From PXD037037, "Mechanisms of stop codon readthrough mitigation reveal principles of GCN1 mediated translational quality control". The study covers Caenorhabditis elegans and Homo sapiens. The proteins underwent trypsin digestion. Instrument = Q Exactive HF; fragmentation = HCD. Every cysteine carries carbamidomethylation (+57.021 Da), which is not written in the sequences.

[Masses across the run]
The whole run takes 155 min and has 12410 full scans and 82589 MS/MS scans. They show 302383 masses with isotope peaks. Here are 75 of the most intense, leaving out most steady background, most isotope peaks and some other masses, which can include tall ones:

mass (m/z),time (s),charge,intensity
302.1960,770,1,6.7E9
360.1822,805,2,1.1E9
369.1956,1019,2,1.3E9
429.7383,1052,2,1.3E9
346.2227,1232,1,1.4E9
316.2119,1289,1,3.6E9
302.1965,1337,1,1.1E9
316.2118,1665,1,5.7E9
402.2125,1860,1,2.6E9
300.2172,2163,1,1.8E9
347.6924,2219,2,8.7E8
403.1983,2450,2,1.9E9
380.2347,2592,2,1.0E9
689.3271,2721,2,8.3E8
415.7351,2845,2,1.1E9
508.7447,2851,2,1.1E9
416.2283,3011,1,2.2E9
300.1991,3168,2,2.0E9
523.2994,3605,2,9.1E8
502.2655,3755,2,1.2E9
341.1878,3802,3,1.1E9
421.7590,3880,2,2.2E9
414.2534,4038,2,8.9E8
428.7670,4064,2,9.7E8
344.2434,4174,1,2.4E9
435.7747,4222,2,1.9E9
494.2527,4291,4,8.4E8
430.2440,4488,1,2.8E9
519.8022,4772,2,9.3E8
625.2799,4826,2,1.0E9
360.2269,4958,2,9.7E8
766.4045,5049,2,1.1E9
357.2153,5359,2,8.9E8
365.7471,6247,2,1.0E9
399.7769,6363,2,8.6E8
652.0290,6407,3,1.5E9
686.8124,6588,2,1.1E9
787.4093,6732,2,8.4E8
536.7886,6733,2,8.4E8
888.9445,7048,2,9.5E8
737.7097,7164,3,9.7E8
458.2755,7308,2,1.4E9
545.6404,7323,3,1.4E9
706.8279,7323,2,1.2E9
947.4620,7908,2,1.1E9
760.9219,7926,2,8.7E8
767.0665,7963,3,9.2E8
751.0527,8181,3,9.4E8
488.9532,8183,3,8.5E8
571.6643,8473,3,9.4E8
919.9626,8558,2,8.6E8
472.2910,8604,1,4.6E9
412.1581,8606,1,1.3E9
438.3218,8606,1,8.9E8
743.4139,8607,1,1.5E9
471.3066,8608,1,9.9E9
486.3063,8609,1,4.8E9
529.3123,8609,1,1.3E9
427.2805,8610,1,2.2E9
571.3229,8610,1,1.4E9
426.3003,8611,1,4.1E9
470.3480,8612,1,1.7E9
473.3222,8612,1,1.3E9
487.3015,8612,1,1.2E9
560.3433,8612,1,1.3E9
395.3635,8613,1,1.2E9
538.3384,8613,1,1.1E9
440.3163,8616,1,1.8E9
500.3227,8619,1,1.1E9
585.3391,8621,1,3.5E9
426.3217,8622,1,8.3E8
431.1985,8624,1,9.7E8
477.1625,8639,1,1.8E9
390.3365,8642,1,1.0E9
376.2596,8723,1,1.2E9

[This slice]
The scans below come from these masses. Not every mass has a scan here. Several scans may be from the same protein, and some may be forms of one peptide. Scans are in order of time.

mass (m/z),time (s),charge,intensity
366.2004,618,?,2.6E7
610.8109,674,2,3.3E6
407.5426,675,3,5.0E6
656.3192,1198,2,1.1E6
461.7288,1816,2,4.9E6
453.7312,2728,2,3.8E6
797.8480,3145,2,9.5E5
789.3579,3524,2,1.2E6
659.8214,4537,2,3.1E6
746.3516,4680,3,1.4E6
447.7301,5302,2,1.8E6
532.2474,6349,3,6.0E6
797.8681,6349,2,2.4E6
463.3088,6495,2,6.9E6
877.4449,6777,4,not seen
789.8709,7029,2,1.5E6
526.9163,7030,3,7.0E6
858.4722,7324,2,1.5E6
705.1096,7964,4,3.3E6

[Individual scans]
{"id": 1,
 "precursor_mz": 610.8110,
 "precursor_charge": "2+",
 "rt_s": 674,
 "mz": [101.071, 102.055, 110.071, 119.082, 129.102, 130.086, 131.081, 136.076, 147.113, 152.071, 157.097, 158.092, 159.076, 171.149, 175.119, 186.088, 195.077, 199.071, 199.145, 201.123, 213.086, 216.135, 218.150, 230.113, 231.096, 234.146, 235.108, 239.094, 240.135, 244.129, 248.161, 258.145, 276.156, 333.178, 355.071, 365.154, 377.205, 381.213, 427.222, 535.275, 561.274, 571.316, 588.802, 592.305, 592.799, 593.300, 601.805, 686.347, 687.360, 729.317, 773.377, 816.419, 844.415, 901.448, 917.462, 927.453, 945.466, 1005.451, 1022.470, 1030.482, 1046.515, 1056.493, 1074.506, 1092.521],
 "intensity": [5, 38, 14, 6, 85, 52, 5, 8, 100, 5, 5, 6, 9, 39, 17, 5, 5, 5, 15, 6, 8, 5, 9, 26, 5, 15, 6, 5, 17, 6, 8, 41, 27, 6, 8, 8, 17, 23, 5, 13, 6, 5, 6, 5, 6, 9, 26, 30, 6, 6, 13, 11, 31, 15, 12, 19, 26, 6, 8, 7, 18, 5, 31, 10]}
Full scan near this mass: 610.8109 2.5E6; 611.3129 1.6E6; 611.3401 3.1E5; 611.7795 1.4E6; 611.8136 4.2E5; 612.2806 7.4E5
Fragment assignments: 147.11 -> y1 +K, 276.16 -> y2 +E, 377.21 -> y3 +T, 535.28 -> y5 +SA, 1022.47 -> y9, 561.27 -> y10^2+ +V, 199.15 -> b2 +VV, 571.32 -> b5 +TRD, 686.35 -> b6 +D, 773.38 -> b7 +S, 844.42 -> b8 +A, 945.47 -> b9 +T, 1074.51 -> b10 +E, 129.10 -> y1-H2O, 130.09 -> y1-NH3, 258.15 -> y2-H2O, 1005.45 -> y9-NH3, 927.45 -> b9-H2O, 1056.49 -> b10-H2O, 171.15 -> a2, 816.42 -> a8, 1046.52 -> a10, 601.81 -> precursor-H2O^2+, 131.08 -> internal SA-CO, 159.08 -> internal SA, 201.12 -> internal VT, 213.09 -> internal TE-H2O, 231.10 -> internal TE, 102.06 -> Imm-E
Suggested sequence: VVTRDDSATEK
Confidence: confident
Not ruled out: none

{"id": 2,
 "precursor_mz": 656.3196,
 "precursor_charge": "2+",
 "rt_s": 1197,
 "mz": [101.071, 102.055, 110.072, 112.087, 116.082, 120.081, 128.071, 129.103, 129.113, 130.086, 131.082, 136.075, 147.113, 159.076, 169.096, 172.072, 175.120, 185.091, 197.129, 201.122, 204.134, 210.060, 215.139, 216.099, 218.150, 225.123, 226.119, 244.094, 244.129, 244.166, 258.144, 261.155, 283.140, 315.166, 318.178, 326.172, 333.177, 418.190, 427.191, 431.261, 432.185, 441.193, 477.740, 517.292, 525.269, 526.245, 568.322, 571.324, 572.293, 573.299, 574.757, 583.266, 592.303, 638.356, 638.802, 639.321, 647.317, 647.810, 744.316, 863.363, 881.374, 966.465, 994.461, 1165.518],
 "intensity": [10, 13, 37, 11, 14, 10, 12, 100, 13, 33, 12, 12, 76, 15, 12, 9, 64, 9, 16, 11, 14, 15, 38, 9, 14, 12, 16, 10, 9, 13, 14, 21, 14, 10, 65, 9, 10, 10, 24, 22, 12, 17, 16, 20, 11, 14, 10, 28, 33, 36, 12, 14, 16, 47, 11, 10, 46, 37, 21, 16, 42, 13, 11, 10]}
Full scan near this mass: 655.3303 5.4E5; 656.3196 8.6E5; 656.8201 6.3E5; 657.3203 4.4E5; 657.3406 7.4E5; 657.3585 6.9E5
Fragment assignments: 147.11 -> y1 +K, 261.16 -> y2 +N, 318.18 -> y3 +G, 431.26 -> y4 +I, 568.32 -> y5 +H, 477.74 -> y8^2+ +DRD, 744.32 -> b6, 881.37 -> b7 +H, 441.19 -> b7^2+, 994.46 -> b8 +I, 526.25 -> b9^2+ +G, 1165.52 -> b10 +N, 583.27 -> b10^2+, 129.10 -> y1-H2O, 130.09 -> y1-NH3, 244.13 -> y2-NH3, 225.12 -> b2-H2O, 863.36 -> b7-H2O, 432.19 -> b7-H2O^2+, 574.76 -> b10-NH3^2+, 102.06 -> a1, 215.14 -> a2, 966.47 -> a8, 647.32 -> precursor-H2O^2+, 647.81 -> precursor-NH3^2+, 172.07 -> internal GN, 110.07 -> Imm-H, 112.09 -> Imm-R-NH3, 129.11 -> Imm-R
Suggested sequence: ELDDRDHIGNK
Confidence: confident
Not ruled out: none

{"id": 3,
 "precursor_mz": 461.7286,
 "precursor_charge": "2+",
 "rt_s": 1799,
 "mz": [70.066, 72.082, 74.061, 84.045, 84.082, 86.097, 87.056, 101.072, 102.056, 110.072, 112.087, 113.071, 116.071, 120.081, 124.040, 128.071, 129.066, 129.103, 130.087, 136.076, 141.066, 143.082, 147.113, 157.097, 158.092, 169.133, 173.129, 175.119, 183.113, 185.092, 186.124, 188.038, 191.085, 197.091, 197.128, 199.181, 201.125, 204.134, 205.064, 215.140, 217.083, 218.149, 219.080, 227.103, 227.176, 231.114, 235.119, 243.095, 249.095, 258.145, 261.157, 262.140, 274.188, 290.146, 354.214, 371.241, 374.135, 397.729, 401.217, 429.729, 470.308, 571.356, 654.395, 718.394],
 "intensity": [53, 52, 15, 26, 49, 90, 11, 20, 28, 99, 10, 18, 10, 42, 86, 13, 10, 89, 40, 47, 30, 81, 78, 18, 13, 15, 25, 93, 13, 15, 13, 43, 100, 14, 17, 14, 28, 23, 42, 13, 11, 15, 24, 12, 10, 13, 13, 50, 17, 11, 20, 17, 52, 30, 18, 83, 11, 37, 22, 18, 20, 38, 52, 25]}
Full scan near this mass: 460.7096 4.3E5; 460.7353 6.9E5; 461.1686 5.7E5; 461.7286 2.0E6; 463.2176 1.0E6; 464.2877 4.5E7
Fragment assignments: 175.12 -> y1 +R, 274.19 -> y2 +V, 371.24 -> y3 +P, 470.31 -> y4 +V, 571.36 -> y5 +T, 718.39 -> y6 +M[+15.9949], 205.06 -> b2 +GM[+15.9949], 158.09 -> y1-NH3, 354.21 -> y3-NH3, 654.40 -> y6-CH4SO, 141.07 -> b2-CH4SO, 429.73 -> precursor-CH4SO^2+, 70.07 -> Imm-P, 72.08 -> Imm-V, 74.06 -> Imm-T, 112.09 -> Imm-R-NH3
Suggested sequence: GM[+15.9949]M[+15.9949]TVPVR
Confidence: confident
Not ruled out: none

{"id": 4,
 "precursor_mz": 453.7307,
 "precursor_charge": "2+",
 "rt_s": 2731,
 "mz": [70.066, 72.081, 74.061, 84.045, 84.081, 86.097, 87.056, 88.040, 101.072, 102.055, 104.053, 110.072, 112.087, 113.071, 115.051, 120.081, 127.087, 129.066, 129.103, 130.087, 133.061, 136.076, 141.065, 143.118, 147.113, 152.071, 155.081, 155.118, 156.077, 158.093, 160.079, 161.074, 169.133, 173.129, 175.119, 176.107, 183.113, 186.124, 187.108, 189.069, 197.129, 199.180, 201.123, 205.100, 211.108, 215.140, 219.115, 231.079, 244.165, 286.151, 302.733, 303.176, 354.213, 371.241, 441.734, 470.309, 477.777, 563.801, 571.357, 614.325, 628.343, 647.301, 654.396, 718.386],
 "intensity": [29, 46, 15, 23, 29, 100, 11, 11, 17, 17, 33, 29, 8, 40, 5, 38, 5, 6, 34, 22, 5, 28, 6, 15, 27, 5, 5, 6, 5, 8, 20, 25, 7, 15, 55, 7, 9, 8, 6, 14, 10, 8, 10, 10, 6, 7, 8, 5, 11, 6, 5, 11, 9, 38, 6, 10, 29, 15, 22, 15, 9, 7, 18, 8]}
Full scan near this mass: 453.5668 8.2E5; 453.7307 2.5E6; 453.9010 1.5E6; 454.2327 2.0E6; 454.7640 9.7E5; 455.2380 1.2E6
Relative to scan 3, this peptide measures about 16.00 Da lighter. The peaks in common include scan 3's y1, y3, y4, y5 and y6. Shifted by that mass: scan 3's b2 to 189.07.
Fragment assignments: 175.12 -> y1 +R, 371.24 -> y3 +PV, 470.31 -> y4 +V, 571.36 -> y5 +T, 718.39 -> y6 +M[+15.9949], 189.07 -> b2 +GM, 158.09 -> y1-NH3, 354.21 -> y3-NH3, 654.40 -> y6-CH4SO, 161.07 -> a2, 70.07 -> Imm-P, 72.08 -> Imm-V, 74.06 -> Imm-T, 104.05 -> Imm-M, 112.09 -> Imm-R-NH3
Suggested sequence: GMM[+15.9949]TVPVR
Confidence: confident
Not ruled out: none

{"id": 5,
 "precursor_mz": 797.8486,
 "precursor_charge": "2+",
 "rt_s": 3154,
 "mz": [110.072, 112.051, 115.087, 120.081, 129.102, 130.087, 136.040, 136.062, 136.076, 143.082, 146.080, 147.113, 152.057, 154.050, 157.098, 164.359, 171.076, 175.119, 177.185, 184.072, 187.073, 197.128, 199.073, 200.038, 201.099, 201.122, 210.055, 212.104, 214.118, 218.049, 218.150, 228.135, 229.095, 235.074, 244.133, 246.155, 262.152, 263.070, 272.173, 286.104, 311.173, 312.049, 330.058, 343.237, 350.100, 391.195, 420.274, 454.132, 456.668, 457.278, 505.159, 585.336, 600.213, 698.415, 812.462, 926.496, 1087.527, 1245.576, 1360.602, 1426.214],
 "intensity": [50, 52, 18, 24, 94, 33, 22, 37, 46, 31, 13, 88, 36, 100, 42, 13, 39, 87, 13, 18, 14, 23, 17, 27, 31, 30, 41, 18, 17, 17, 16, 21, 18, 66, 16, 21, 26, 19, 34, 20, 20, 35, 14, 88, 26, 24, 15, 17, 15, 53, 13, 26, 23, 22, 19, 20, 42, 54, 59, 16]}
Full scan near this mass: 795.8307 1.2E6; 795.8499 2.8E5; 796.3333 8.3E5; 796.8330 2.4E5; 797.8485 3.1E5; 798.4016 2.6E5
Fragment assignments: 147.11 -> y1 +K, 343.24 -> y3 +PV, 457.28 -> y4 +N, 585.34 -> y5 +Q, 698.42 -> y6 +L, 812.46 -> y7 +N, 1087.53 -> y9 +CN[+0.9840], 1245.58 -> y11 +GT, 1360.60 -> y12 +D, 235.07 -> b2 +SM[+15.9949], 350.10 -> b3 +D, 129.10 -> y1-H2O, 130.09 -> y1-NH3, 171.08 -> b2-CH4SO, 286.10 -> b3-CH4SO, 311.17 -> internal NPV
Suggested sequence: SM[+15.9949]DGTCN[+0.9840]NLQNPVK
Confidence: probable
Not ruled out: SM[+15.9949]DGTCNN[+0.9840]LQNPVK [unlikely]
These differ only in where the modification sits.

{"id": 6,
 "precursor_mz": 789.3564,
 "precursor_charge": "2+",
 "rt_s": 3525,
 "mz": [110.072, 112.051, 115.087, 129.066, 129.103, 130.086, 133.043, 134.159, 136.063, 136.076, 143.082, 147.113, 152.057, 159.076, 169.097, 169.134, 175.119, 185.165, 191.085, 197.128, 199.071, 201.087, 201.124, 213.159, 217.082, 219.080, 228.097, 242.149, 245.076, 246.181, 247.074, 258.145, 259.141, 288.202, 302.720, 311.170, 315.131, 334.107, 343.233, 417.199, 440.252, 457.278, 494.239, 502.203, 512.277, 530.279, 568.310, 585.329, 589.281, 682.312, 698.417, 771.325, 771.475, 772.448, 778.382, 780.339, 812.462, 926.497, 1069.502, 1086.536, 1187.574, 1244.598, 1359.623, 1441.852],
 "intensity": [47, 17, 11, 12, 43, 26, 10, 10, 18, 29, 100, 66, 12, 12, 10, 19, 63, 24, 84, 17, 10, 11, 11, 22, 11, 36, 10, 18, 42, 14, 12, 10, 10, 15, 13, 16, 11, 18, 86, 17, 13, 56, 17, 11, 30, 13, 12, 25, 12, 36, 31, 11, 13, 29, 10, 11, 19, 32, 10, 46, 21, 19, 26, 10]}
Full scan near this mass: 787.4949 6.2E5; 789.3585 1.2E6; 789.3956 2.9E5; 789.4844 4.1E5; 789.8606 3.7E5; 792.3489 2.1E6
Relative to scan 5, the neutral mass is about 16.98 Da lighter. The peaks in common include scan 5's y1, y3, y4, y5, y6 and y7.
Fragment assignments: 147.11 -> y1 +K, 246.18 -> y2 +V, 343.23 -> y3 +P, 457.28 -> y4 +N, 585.33 -> y5 +Q, 698.42 -> y6 +L, 812.46 -> y7 +N, 926.50 -> y8 +N, 1086.54 -> y9 +C, 1187.57 -> y10 +T, 1244.60 -> y11 +G, 1359.62 -> y12 +D, 219.08 -> b2 +SM, 334.11 -> b3 +D, 129.10 -> y1-H2O, 130.09 -> y1-NH3, 440.25 -> y4-NH3, 568.31 -> y5-NH3, 1069.50 -> y9-NH3, 191.09 -> a2, 780.34 -> precursor-H2O^2+, 159.08 -> internal GT, 169.13 -> internal PV-CO, 197.13 -> internal PV, 242.15 -> internal LQ, 247.07 -> internal MD, 311.17 -> internal NPV, 133.04 -> Imm-C(cam)
Suggested sequence: SMDGTCNNLQNPVK
Confidence: confident
Not ruled out: none

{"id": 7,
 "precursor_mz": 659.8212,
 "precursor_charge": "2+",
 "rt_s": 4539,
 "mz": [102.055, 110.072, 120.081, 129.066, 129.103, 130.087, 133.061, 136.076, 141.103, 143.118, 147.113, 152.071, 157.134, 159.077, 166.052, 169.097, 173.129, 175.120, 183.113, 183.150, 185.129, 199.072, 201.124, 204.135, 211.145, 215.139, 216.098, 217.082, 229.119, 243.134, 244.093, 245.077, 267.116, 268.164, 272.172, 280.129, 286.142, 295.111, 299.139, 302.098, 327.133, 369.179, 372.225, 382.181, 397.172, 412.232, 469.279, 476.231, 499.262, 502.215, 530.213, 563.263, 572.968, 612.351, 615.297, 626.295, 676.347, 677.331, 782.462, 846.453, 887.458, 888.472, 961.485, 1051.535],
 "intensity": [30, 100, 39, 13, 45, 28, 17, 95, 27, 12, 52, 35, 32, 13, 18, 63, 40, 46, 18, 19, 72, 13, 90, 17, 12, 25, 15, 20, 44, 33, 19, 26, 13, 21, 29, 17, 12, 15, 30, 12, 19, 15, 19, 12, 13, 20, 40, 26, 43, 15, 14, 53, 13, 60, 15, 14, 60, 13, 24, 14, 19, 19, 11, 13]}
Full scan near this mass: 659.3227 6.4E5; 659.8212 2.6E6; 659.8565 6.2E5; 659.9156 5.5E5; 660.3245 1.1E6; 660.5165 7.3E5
Fragment assignments: 175.12 -> y1 +R, 476.23 -> y4 +PGM[+15.9949], 563.26 -> y5 +S, 676.35 -> y6 +I, 846.45 -> y8 +GI, 961.49 -> y9 +D, 229.12 -> b2 +LD, 530.21 -> b5 +EDG, 412.23 -> y4-CH4SO, 499.26 -> y5-CH4SO, 612.35 -> y6-CH4SO, 201.12 -> a2, 502.22 -> a5, 102.06 -> Imm-E
Suggested sequence: LDEDGIISPGM[+15.9949]R
Confidence: confident
Not ruled out: none

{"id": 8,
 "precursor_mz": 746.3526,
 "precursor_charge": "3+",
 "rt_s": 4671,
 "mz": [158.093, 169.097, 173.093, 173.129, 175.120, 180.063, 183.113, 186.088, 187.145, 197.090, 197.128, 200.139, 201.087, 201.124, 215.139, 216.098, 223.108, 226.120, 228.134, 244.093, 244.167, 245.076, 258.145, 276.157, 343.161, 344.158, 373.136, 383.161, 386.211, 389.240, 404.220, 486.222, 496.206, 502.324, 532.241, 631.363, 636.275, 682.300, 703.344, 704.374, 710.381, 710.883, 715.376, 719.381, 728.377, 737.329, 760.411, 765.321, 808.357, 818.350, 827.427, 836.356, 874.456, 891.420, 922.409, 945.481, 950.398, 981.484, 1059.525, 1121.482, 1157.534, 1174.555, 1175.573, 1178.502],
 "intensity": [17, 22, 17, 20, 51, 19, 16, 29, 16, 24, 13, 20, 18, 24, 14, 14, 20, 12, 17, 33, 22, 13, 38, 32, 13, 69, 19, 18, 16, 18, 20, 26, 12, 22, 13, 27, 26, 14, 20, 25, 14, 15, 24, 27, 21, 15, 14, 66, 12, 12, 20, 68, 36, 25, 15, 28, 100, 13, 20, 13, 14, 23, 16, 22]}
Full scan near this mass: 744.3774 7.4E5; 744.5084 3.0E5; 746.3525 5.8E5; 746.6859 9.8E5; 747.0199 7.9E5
Fragment assignments: 276.16 -> y2 +EK, 389.24 -> y3 +I, 502.32 -> y4 +L, 631.36 -> y5 +E, 760.41 -> y6 +E, 874.46 -> y7 +N, 945.48 -> y8 +A, 1059.53 -> y9 +N, 1174.56 -> y10 +D, 636.28 -> b5, 765.32 -> b6 +E, 383.16 -> b6^2+, 836.36 -> b7 +A, 950.40 -> b8 +N, 532.24 -> b9^2+ +L, 1178.50 -> b10 +D, 682.30 -> b12^2+ +NA, 258.15 -> y2-H2O, 1157.53 -> y10-NH3, 818.35 -> b7-H2O, 223.11 -> a2, 808.36 -> a7, 922.41 -> a8, 158.09 -> internal AN-CO, 173.09 -> internal EA-CO, 186.09 -> internal AN, 200.14 -> internal NL-CO, 201.09 -> internal EA, 216.10 -> internal NE-CO, 228.13 -> internal NL, 244.09 -> internal NE, 343.16 -> internal NLD, 373.14 -> internal NEE, 486.22 -> internal NEEL
Suggested sequence: SYRDNEANLDNANEELIEK
Confidence: confident
Not ruled out: none

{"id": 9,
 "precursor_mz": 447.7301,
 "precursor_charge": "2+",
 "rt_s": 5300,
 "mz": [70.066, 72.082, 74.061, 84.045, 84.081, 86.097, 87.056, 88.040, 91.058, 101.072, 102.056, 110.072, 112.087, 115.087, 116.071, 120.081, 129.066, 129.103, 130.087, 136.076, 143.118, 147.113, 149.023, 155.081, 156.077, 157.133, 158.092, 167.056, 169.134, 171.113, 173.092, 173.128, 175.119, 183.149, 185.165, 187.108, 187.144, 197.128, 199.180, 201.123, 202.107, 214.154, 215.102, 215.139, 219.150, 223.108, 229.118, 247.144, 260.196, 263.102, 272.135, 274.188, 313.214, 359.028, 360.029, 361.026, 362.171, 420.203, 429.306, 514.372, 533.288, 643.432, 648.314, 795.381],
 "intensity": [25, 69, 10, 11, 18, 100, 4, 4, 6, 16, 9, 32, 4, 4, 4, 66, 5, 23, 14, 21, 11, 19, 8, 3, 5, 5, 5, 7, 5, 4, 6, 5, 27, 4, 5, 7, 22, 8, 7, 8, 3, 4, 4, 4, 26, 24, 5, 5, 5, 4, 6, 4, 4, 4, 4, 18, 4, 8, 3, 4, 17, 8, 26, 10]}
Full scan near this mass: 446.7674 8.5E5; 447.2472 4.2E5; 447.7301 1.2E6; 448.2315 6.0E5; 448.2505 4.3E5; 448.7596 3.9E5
Fragment assignments: 175.12 -> y1 +R, 420.20 -> y3 +MN, 533.29 -> y4 +L, 648.31 -> y5 +D, 795.38 -> y6 +F, 247.14 -> b2 +VF, 362.17 -> b3 +D, 158.09 -> y1-NH3, 272.14 -> y2-NH3, 219.15 -> a2, 201.12 -> internal DL-CO, 229.12 -> internal DL, 263.10 -> internal FD, 72.08 -> Imm-V, 86.10 -> Imm-L/I, 87.06 -> Imm-N, 88.04 -> Imm-D, 112.09 -> Imm-R-NH3, 120.08 -> Imm-F
Suggested sequence: VFDLMNR
Confidence: likely
Not ruled out: none

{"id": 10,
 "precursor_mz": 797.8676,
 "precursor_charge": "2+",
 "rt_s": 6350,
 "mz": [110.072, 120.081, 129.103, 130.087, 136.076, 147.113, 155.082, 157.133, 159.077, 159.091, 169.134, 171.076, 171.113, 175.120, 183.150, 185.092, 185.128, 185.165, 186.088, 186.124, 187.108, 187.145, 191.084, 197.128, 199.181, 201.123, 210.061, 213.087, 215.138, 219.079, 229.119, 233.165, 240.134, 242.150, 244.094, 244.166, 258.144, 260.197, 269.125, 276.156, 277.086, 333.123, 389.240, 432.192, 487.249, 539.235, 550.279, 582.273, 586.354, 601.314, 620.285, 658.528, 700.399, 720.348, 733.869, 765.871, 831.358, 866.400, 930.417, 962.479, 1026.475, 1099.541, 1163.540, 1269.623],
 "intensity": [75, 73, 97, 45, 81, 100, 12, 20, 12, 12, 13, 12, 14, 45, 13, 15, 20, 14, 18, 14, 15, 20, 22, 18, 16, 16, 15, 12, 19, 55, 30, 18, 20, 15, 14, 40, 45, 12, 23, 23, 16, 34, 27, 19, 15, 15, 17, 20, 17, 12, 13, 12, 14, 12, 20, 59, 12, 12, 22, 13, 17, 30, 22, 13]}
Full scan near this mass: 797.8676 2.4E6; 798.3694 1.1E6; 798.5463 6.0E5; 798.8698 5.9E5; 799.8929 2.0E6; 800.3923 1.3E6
Fragment assignments: 147.11 -> y1 +K, 276.16 -> y2 +E, 389.24 -> y3 +L, 1026.48 -> y8, 1163.54 -> y9 +H, 582.27 -> y9^2+, 219.08 -> b2 +M[+15.9949]A, 333.12 -> b3 +N, 432.19 -> b4 +V, 930.42 -> b8, 539.24 -> b9^2+ +M[+15.9949], 129.10 -> y1-H2O, 130.09 -> y1-NH3, 258.14 -> y2-H2O, 962.48 -> y8-CH4SO, 1099.54 -> y9-CH4SO, 550.28 -> y9-CH4SO^2+, 155.08 -> b2-CH4SO, 269.13 -> b3-CH4SO, 191.08 -> a2, 765.87 -> precursor-CH4SO^2+, 110.07 -> Imm-H, 120.08 -> Imm-F
Suggested sequence: M[+15.9949]ANVHDFVM[+15.9949]ELEK
Confidence: confident
Not ruled out: none

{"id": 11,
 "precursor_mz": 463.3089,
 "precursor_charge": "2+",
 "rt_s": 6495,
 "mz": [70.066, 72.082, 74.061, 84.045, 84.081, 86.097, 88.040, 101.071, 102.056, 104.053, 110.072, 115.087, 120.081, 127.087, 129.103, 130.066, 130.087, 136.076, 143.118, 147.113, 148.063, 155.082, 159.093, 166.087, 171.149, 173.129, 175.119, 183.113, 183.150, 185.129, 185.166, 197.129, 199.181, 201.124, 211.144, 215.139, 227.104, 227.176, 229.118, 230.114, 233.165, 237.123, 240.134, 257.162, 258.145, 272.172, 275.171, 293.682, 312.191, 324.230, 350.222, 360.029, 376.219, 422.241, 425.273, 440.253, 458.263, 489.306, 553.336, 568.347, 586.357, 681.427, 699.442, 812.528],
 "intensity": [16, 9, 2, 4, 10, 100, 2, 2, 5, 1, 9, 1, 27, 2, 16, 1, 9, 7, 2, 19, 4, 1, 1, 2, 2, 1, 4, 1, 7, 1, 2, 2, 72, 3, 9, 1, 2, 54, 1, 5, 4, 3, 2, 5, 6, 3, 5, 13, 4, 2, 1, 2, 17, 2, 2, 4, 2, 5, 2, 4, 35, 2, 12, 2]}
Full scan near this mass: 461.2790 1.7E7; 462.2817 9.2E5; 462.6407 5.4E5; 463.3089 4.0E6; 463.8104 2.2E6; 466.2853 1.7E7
Fragment assignments: 147.11 -> y1 +K, 275.17 -> y2 +Q, 376.22 -> y3 +T, 489.31 -> y4 +L, 586.36 -> y5 +P, 293.68 -> y5^2+, 699.44 -> y6 +L, 350.22 -> y6^2+, 812.53 -> y7 +L, 227.18 -> b2 +LL, 129.10 -> y1-H2O, 130.09 -> y1-NH3, 257.16 -> y2-H2O, 258.15 -> y2-NH3, 568.35 -> y5-H2O, 681.43 -> y6-H2O, 199.18 -> a2, 183.15 -> internal LP-CO, 197.13 -> internal LT-H2O, 211.14 -> internal LP, 215.14 -> internal LT, 230.11 -> internal TQ, 312.19 -> internal PLT, 324.23 -> internal LLP, 440.25 -> internal PLTQ, 70.07 -> Imm-P, 74.06 -> Imm-T, 84.05 -> Imm-Q-NH3, 84.08 -> Imm-K-NH3, 86.10 -> Imm-L/I, 101.07 -> Imm-Q
Suggested sequence: LLLPLTQK
Confidence: confident
Not ruled out: none

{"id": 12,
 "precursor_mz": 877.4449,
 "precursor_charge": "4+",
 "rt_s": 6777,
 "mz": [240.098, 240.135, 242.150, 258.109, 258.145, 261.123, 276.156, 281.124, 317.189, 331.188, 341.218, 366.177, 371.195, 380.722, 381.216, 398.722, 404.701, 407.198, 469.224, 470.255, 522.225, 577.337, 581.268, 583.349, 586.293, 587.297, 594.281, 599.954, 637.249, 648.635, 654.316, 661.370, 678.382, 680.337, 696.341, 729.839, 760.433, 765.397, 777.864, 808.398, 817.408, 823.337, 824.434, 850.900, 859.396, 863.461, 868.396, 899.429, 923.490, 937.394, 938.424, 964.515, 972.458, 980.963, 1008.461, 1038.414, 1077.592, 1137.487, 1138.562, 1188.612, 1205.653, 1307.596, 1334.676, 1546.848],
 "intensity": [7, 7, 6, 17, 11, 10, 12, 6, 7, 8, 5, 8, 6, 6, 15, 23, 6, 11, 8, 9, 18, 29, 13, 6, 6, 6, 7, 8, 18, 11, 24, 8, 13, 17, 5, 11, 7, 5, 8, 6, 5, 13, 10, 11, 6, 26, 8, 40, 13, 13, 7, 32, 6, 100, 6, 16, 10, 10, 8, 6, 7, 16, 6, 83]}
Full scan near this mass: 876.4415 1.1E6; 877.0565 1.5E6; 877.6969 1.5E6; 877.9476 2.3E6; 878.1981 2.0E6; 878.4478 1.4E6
Fragment assignments: no assignments
Suggested sequence: no peptide assigned

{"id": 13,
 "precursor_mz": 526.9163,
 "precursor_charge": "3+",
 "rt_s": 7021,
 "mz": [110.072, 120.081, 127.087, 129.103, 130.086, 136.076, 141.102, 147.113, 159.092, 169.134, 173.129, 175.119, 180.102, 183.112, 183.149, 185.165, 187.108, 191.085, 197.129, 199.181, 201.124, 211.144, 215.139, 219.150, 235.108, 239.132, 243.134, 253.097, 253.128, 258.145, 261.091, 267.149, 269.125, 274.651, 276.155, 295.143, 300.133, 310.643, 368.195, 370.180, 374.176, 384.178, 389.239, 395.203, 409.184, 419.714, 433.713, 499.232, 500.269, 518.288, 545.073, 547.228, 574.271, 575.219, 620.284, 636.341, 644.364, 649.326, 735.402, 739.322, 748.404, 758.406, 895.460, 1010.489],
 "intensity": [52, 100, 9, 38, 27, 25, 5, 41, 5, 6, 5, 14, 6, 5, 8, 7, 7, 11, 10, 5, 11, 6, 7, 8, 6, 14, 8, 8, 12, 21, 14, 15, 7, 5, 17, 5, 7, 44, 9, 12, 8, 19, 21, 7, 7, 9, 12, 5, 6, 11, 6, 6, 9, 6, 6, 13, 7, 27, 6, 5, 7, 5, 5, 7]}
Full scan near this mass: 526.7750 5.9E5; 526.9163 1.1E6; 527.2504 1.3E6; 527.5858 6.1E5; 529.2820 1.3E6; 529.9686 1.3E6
Compared with scan 10, this peptide measures about 15.99 Da lighter. Recurring here: that scan's y1, y2 and y3. Shifted by that mass, divided by the ion's charge: scan 10's y8 to 1010.49, y9^2+ to 574.27.
Fragment assignments: 147.11 -> y1 +K, 276.16 -> y2 +E, 389.24 -> y3 +L, 518.29 -> y4 +E, 649.33 -> y5 +M, 895.46 -> y7 +FV, 1010.49 -> y8 +D, 574.27 -> y9^2+ +H, 129.10 -> y1-H2O, 130.09 -> y1-NH3, 258.15 -> y2-H2O, 500.27 -> y4-H2O, 269.13 -> b3-CH4SO, 368.20 -> b4-CH4SO, 620.28 -> b6-CH4SO, 191.09 -> a2, 215.14 -> internal EL-CO, 243.13 -> internal EL, 261.09 -> internal ME, 374.18 -> internal MEL, 499.23 -> internal VHDF, 110.07 -> Imm-H, 120.08 -> Imm-F
Suggested sequence: M[+15.9949]ANVHDFVMELEK
Confidence: confident
Not ruled out: none

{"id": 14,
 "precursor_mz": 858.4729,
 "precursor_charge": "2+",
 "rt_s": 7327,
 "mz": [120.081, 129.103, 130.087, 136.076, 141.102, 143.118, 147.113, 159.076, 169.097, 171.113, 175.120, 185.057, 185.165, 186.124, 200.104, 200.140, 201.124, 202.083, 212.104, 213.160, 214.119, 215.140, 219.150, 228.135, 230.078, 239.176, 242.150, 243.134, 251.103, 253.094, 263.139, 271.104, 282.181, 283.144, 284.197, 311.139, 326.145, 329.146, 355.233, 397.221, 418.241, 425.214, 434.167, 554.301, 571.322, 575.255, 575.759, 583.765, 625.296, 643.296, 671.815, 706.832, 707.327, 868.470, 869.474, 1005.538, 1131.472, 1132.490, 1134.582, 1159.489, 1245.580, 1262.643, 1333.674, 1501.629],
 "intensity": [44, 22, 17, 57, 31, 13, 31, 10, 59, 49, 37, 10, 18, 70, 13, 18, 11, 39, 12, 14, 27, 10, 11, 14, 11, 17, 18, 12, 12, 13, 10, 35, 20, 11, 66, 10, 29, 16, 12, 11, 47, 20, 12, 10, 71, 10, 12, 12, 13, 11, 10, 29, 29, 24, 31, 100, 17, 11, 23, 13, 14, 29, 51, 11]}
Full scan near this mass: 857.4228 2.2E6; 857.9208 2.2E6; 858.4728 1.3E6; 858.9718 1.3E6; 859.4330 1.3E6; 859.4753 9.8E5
Fragment assignments: 175.12 -> y1 +R, 418.24 -> y4 +GSV, 1005.54 -> y9, 1134.58 -> y10 +E, 1262.64 -> y11 +Q, 1333.67 -> y12 +A, 171.11 -> b2 +VA, 284.20 -> b3 +L, 143.12 -> a2, 329.15 -> internal AQE, 355.23 -> internal ALVA, 136.08 -> Imm-Y
Suggested sequence: VALVAQEPVLYN[+0.9840]GSVR
Confidence: probable
Not ruled out: none

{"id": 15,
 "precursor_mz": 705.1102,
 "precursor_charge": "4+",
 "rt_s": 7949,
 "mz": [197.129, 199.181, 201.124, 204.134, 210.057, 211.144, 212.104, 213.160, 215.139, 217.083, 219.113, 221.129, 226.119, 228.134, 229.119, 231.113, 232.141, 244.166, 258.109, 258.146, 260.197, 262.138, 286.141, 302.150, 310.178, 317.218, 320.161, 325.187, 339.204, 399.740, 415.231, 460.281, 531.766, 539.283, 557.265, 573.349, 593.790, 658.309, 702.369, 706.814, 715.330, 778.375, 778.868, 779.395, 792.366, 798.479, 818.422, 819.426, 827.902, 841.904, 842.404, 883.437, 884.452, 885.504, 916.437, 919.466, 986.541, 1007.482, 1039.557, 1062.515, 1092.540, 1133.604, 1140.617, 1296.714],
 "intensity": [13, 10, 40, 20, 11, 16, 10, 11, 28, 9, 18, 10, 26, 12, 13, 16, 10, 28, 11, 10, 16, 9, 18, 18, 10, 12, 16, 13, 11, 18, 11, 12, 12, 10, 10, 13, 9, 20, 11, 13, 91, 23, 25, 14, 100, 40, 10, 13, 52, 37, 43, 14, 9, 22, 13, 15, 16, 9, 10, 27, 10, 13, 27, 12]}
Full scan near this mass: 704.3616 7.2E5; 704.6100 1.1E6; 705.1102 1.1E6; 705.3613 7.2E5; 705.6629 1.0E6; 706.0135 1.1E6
Fragment assignments: 260.20 -> y2 +LK, 460.28 -> y4 +AE, 573.35 -> y5 +L, 798.48 -> y7 +PQ, 399.74 -> y7^2+, 885.50 -> y8 +S, 986.54 -> y9 +T, 1133.60 -> y10 +F, 557.27 -> b5, 593.79 -> b9^2+, 658.31 -> b10^2+ +E, 715.33 -> b11^2+ +N, 792.37 -> b13^2+ +PG, 841.90 -> b14^2+ +V, 706.81 -> b11-NH3^2+, 286.14 -> internal TSP, 339.20 -> internal PQL, 539.28 -> internal PQLAE, 842.40 -> b14^2+ isotope
Suggested sequence: LRDGDRFYYENPGVFTSPQLAELK isolated at M+2
Confidence: confident
Not ruled out: none

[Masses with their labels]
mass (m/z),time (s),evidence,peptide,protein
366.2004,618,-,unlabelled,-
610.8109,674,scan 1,VVTRDDSATEK,rpb-2
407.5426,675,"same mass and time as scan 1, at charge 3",VVTRDDSATEK,rpb-2
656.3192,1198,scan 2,ELDDRDHIGNK,rpb-2
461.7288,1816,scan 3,GM[+15.9949]M[+15.9949]TVPVR,skpo-1
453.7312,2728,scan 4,GMM[+15.9949]TVPVR,skpo-1
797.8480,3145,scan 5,SM[+15.9949]DGTCN[+0.9840]NLQNPVK (site uncertain),skpo-1
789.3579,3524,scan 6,SMDGTCNNLQNPVK,skpo-1
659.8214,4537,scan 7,LDEDGIISPGM[+15.9949]R,rpb-2
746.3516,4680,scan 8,SYRDNEANLDNANEELIEK,rpb-2
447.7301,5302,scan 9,VFDLMNR (uncertain),"haf-2, if the peptide is right"
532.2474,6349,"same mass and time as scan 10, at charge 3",M[+15.9949]ANVHDFVM[+15.9949]ELEK,haf-2
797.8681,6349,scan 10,M[+15.9949]ANVHDFVM[+15.9949]ELEK,haf-2
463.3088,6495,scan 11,LLLPLTQK,Domain of unknown function WSN domain-containing protein (O76623)
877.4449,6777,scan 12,unlabelled,-
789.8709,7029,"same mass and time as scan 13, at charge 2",M[+15.9949]ANVHDFVMELEK,haf-2
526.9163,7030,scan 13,M[+15.9949]ANVHDFVMELEK,haf-2
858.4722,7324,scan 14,VALVAQEPVLYN[+0.9840]GSVR,haf-2
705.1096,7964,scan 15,LRDGDRFYYENPGVFTSPQLAELK isolated at M+2,skpo-1

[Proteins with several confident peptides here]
- Scans 1, 2, 7 and 8: 4 peptides of DNA-directed RNA polymerase II subunit RPB2 (rpb-2, Q10578). These scans cover residues 138-148, 387-397, 819-837 and 854-865 of its 1193 residues.
- Scans 3, 4, 5, 6 and 15: 3 peptides of Peroxidase skpo-1 (skpo-1, Q20616). These scans cover residues 145-158, 470-477 and 585-608 of its 655 residues.
- Scans 10, 13 and 14: 2 peptides of ABC-type antigen peptide transporter (haf-2, O02086). These scans cover residues 604-619 and 640-652 of its 773 residues. Scan 9 may belong here too.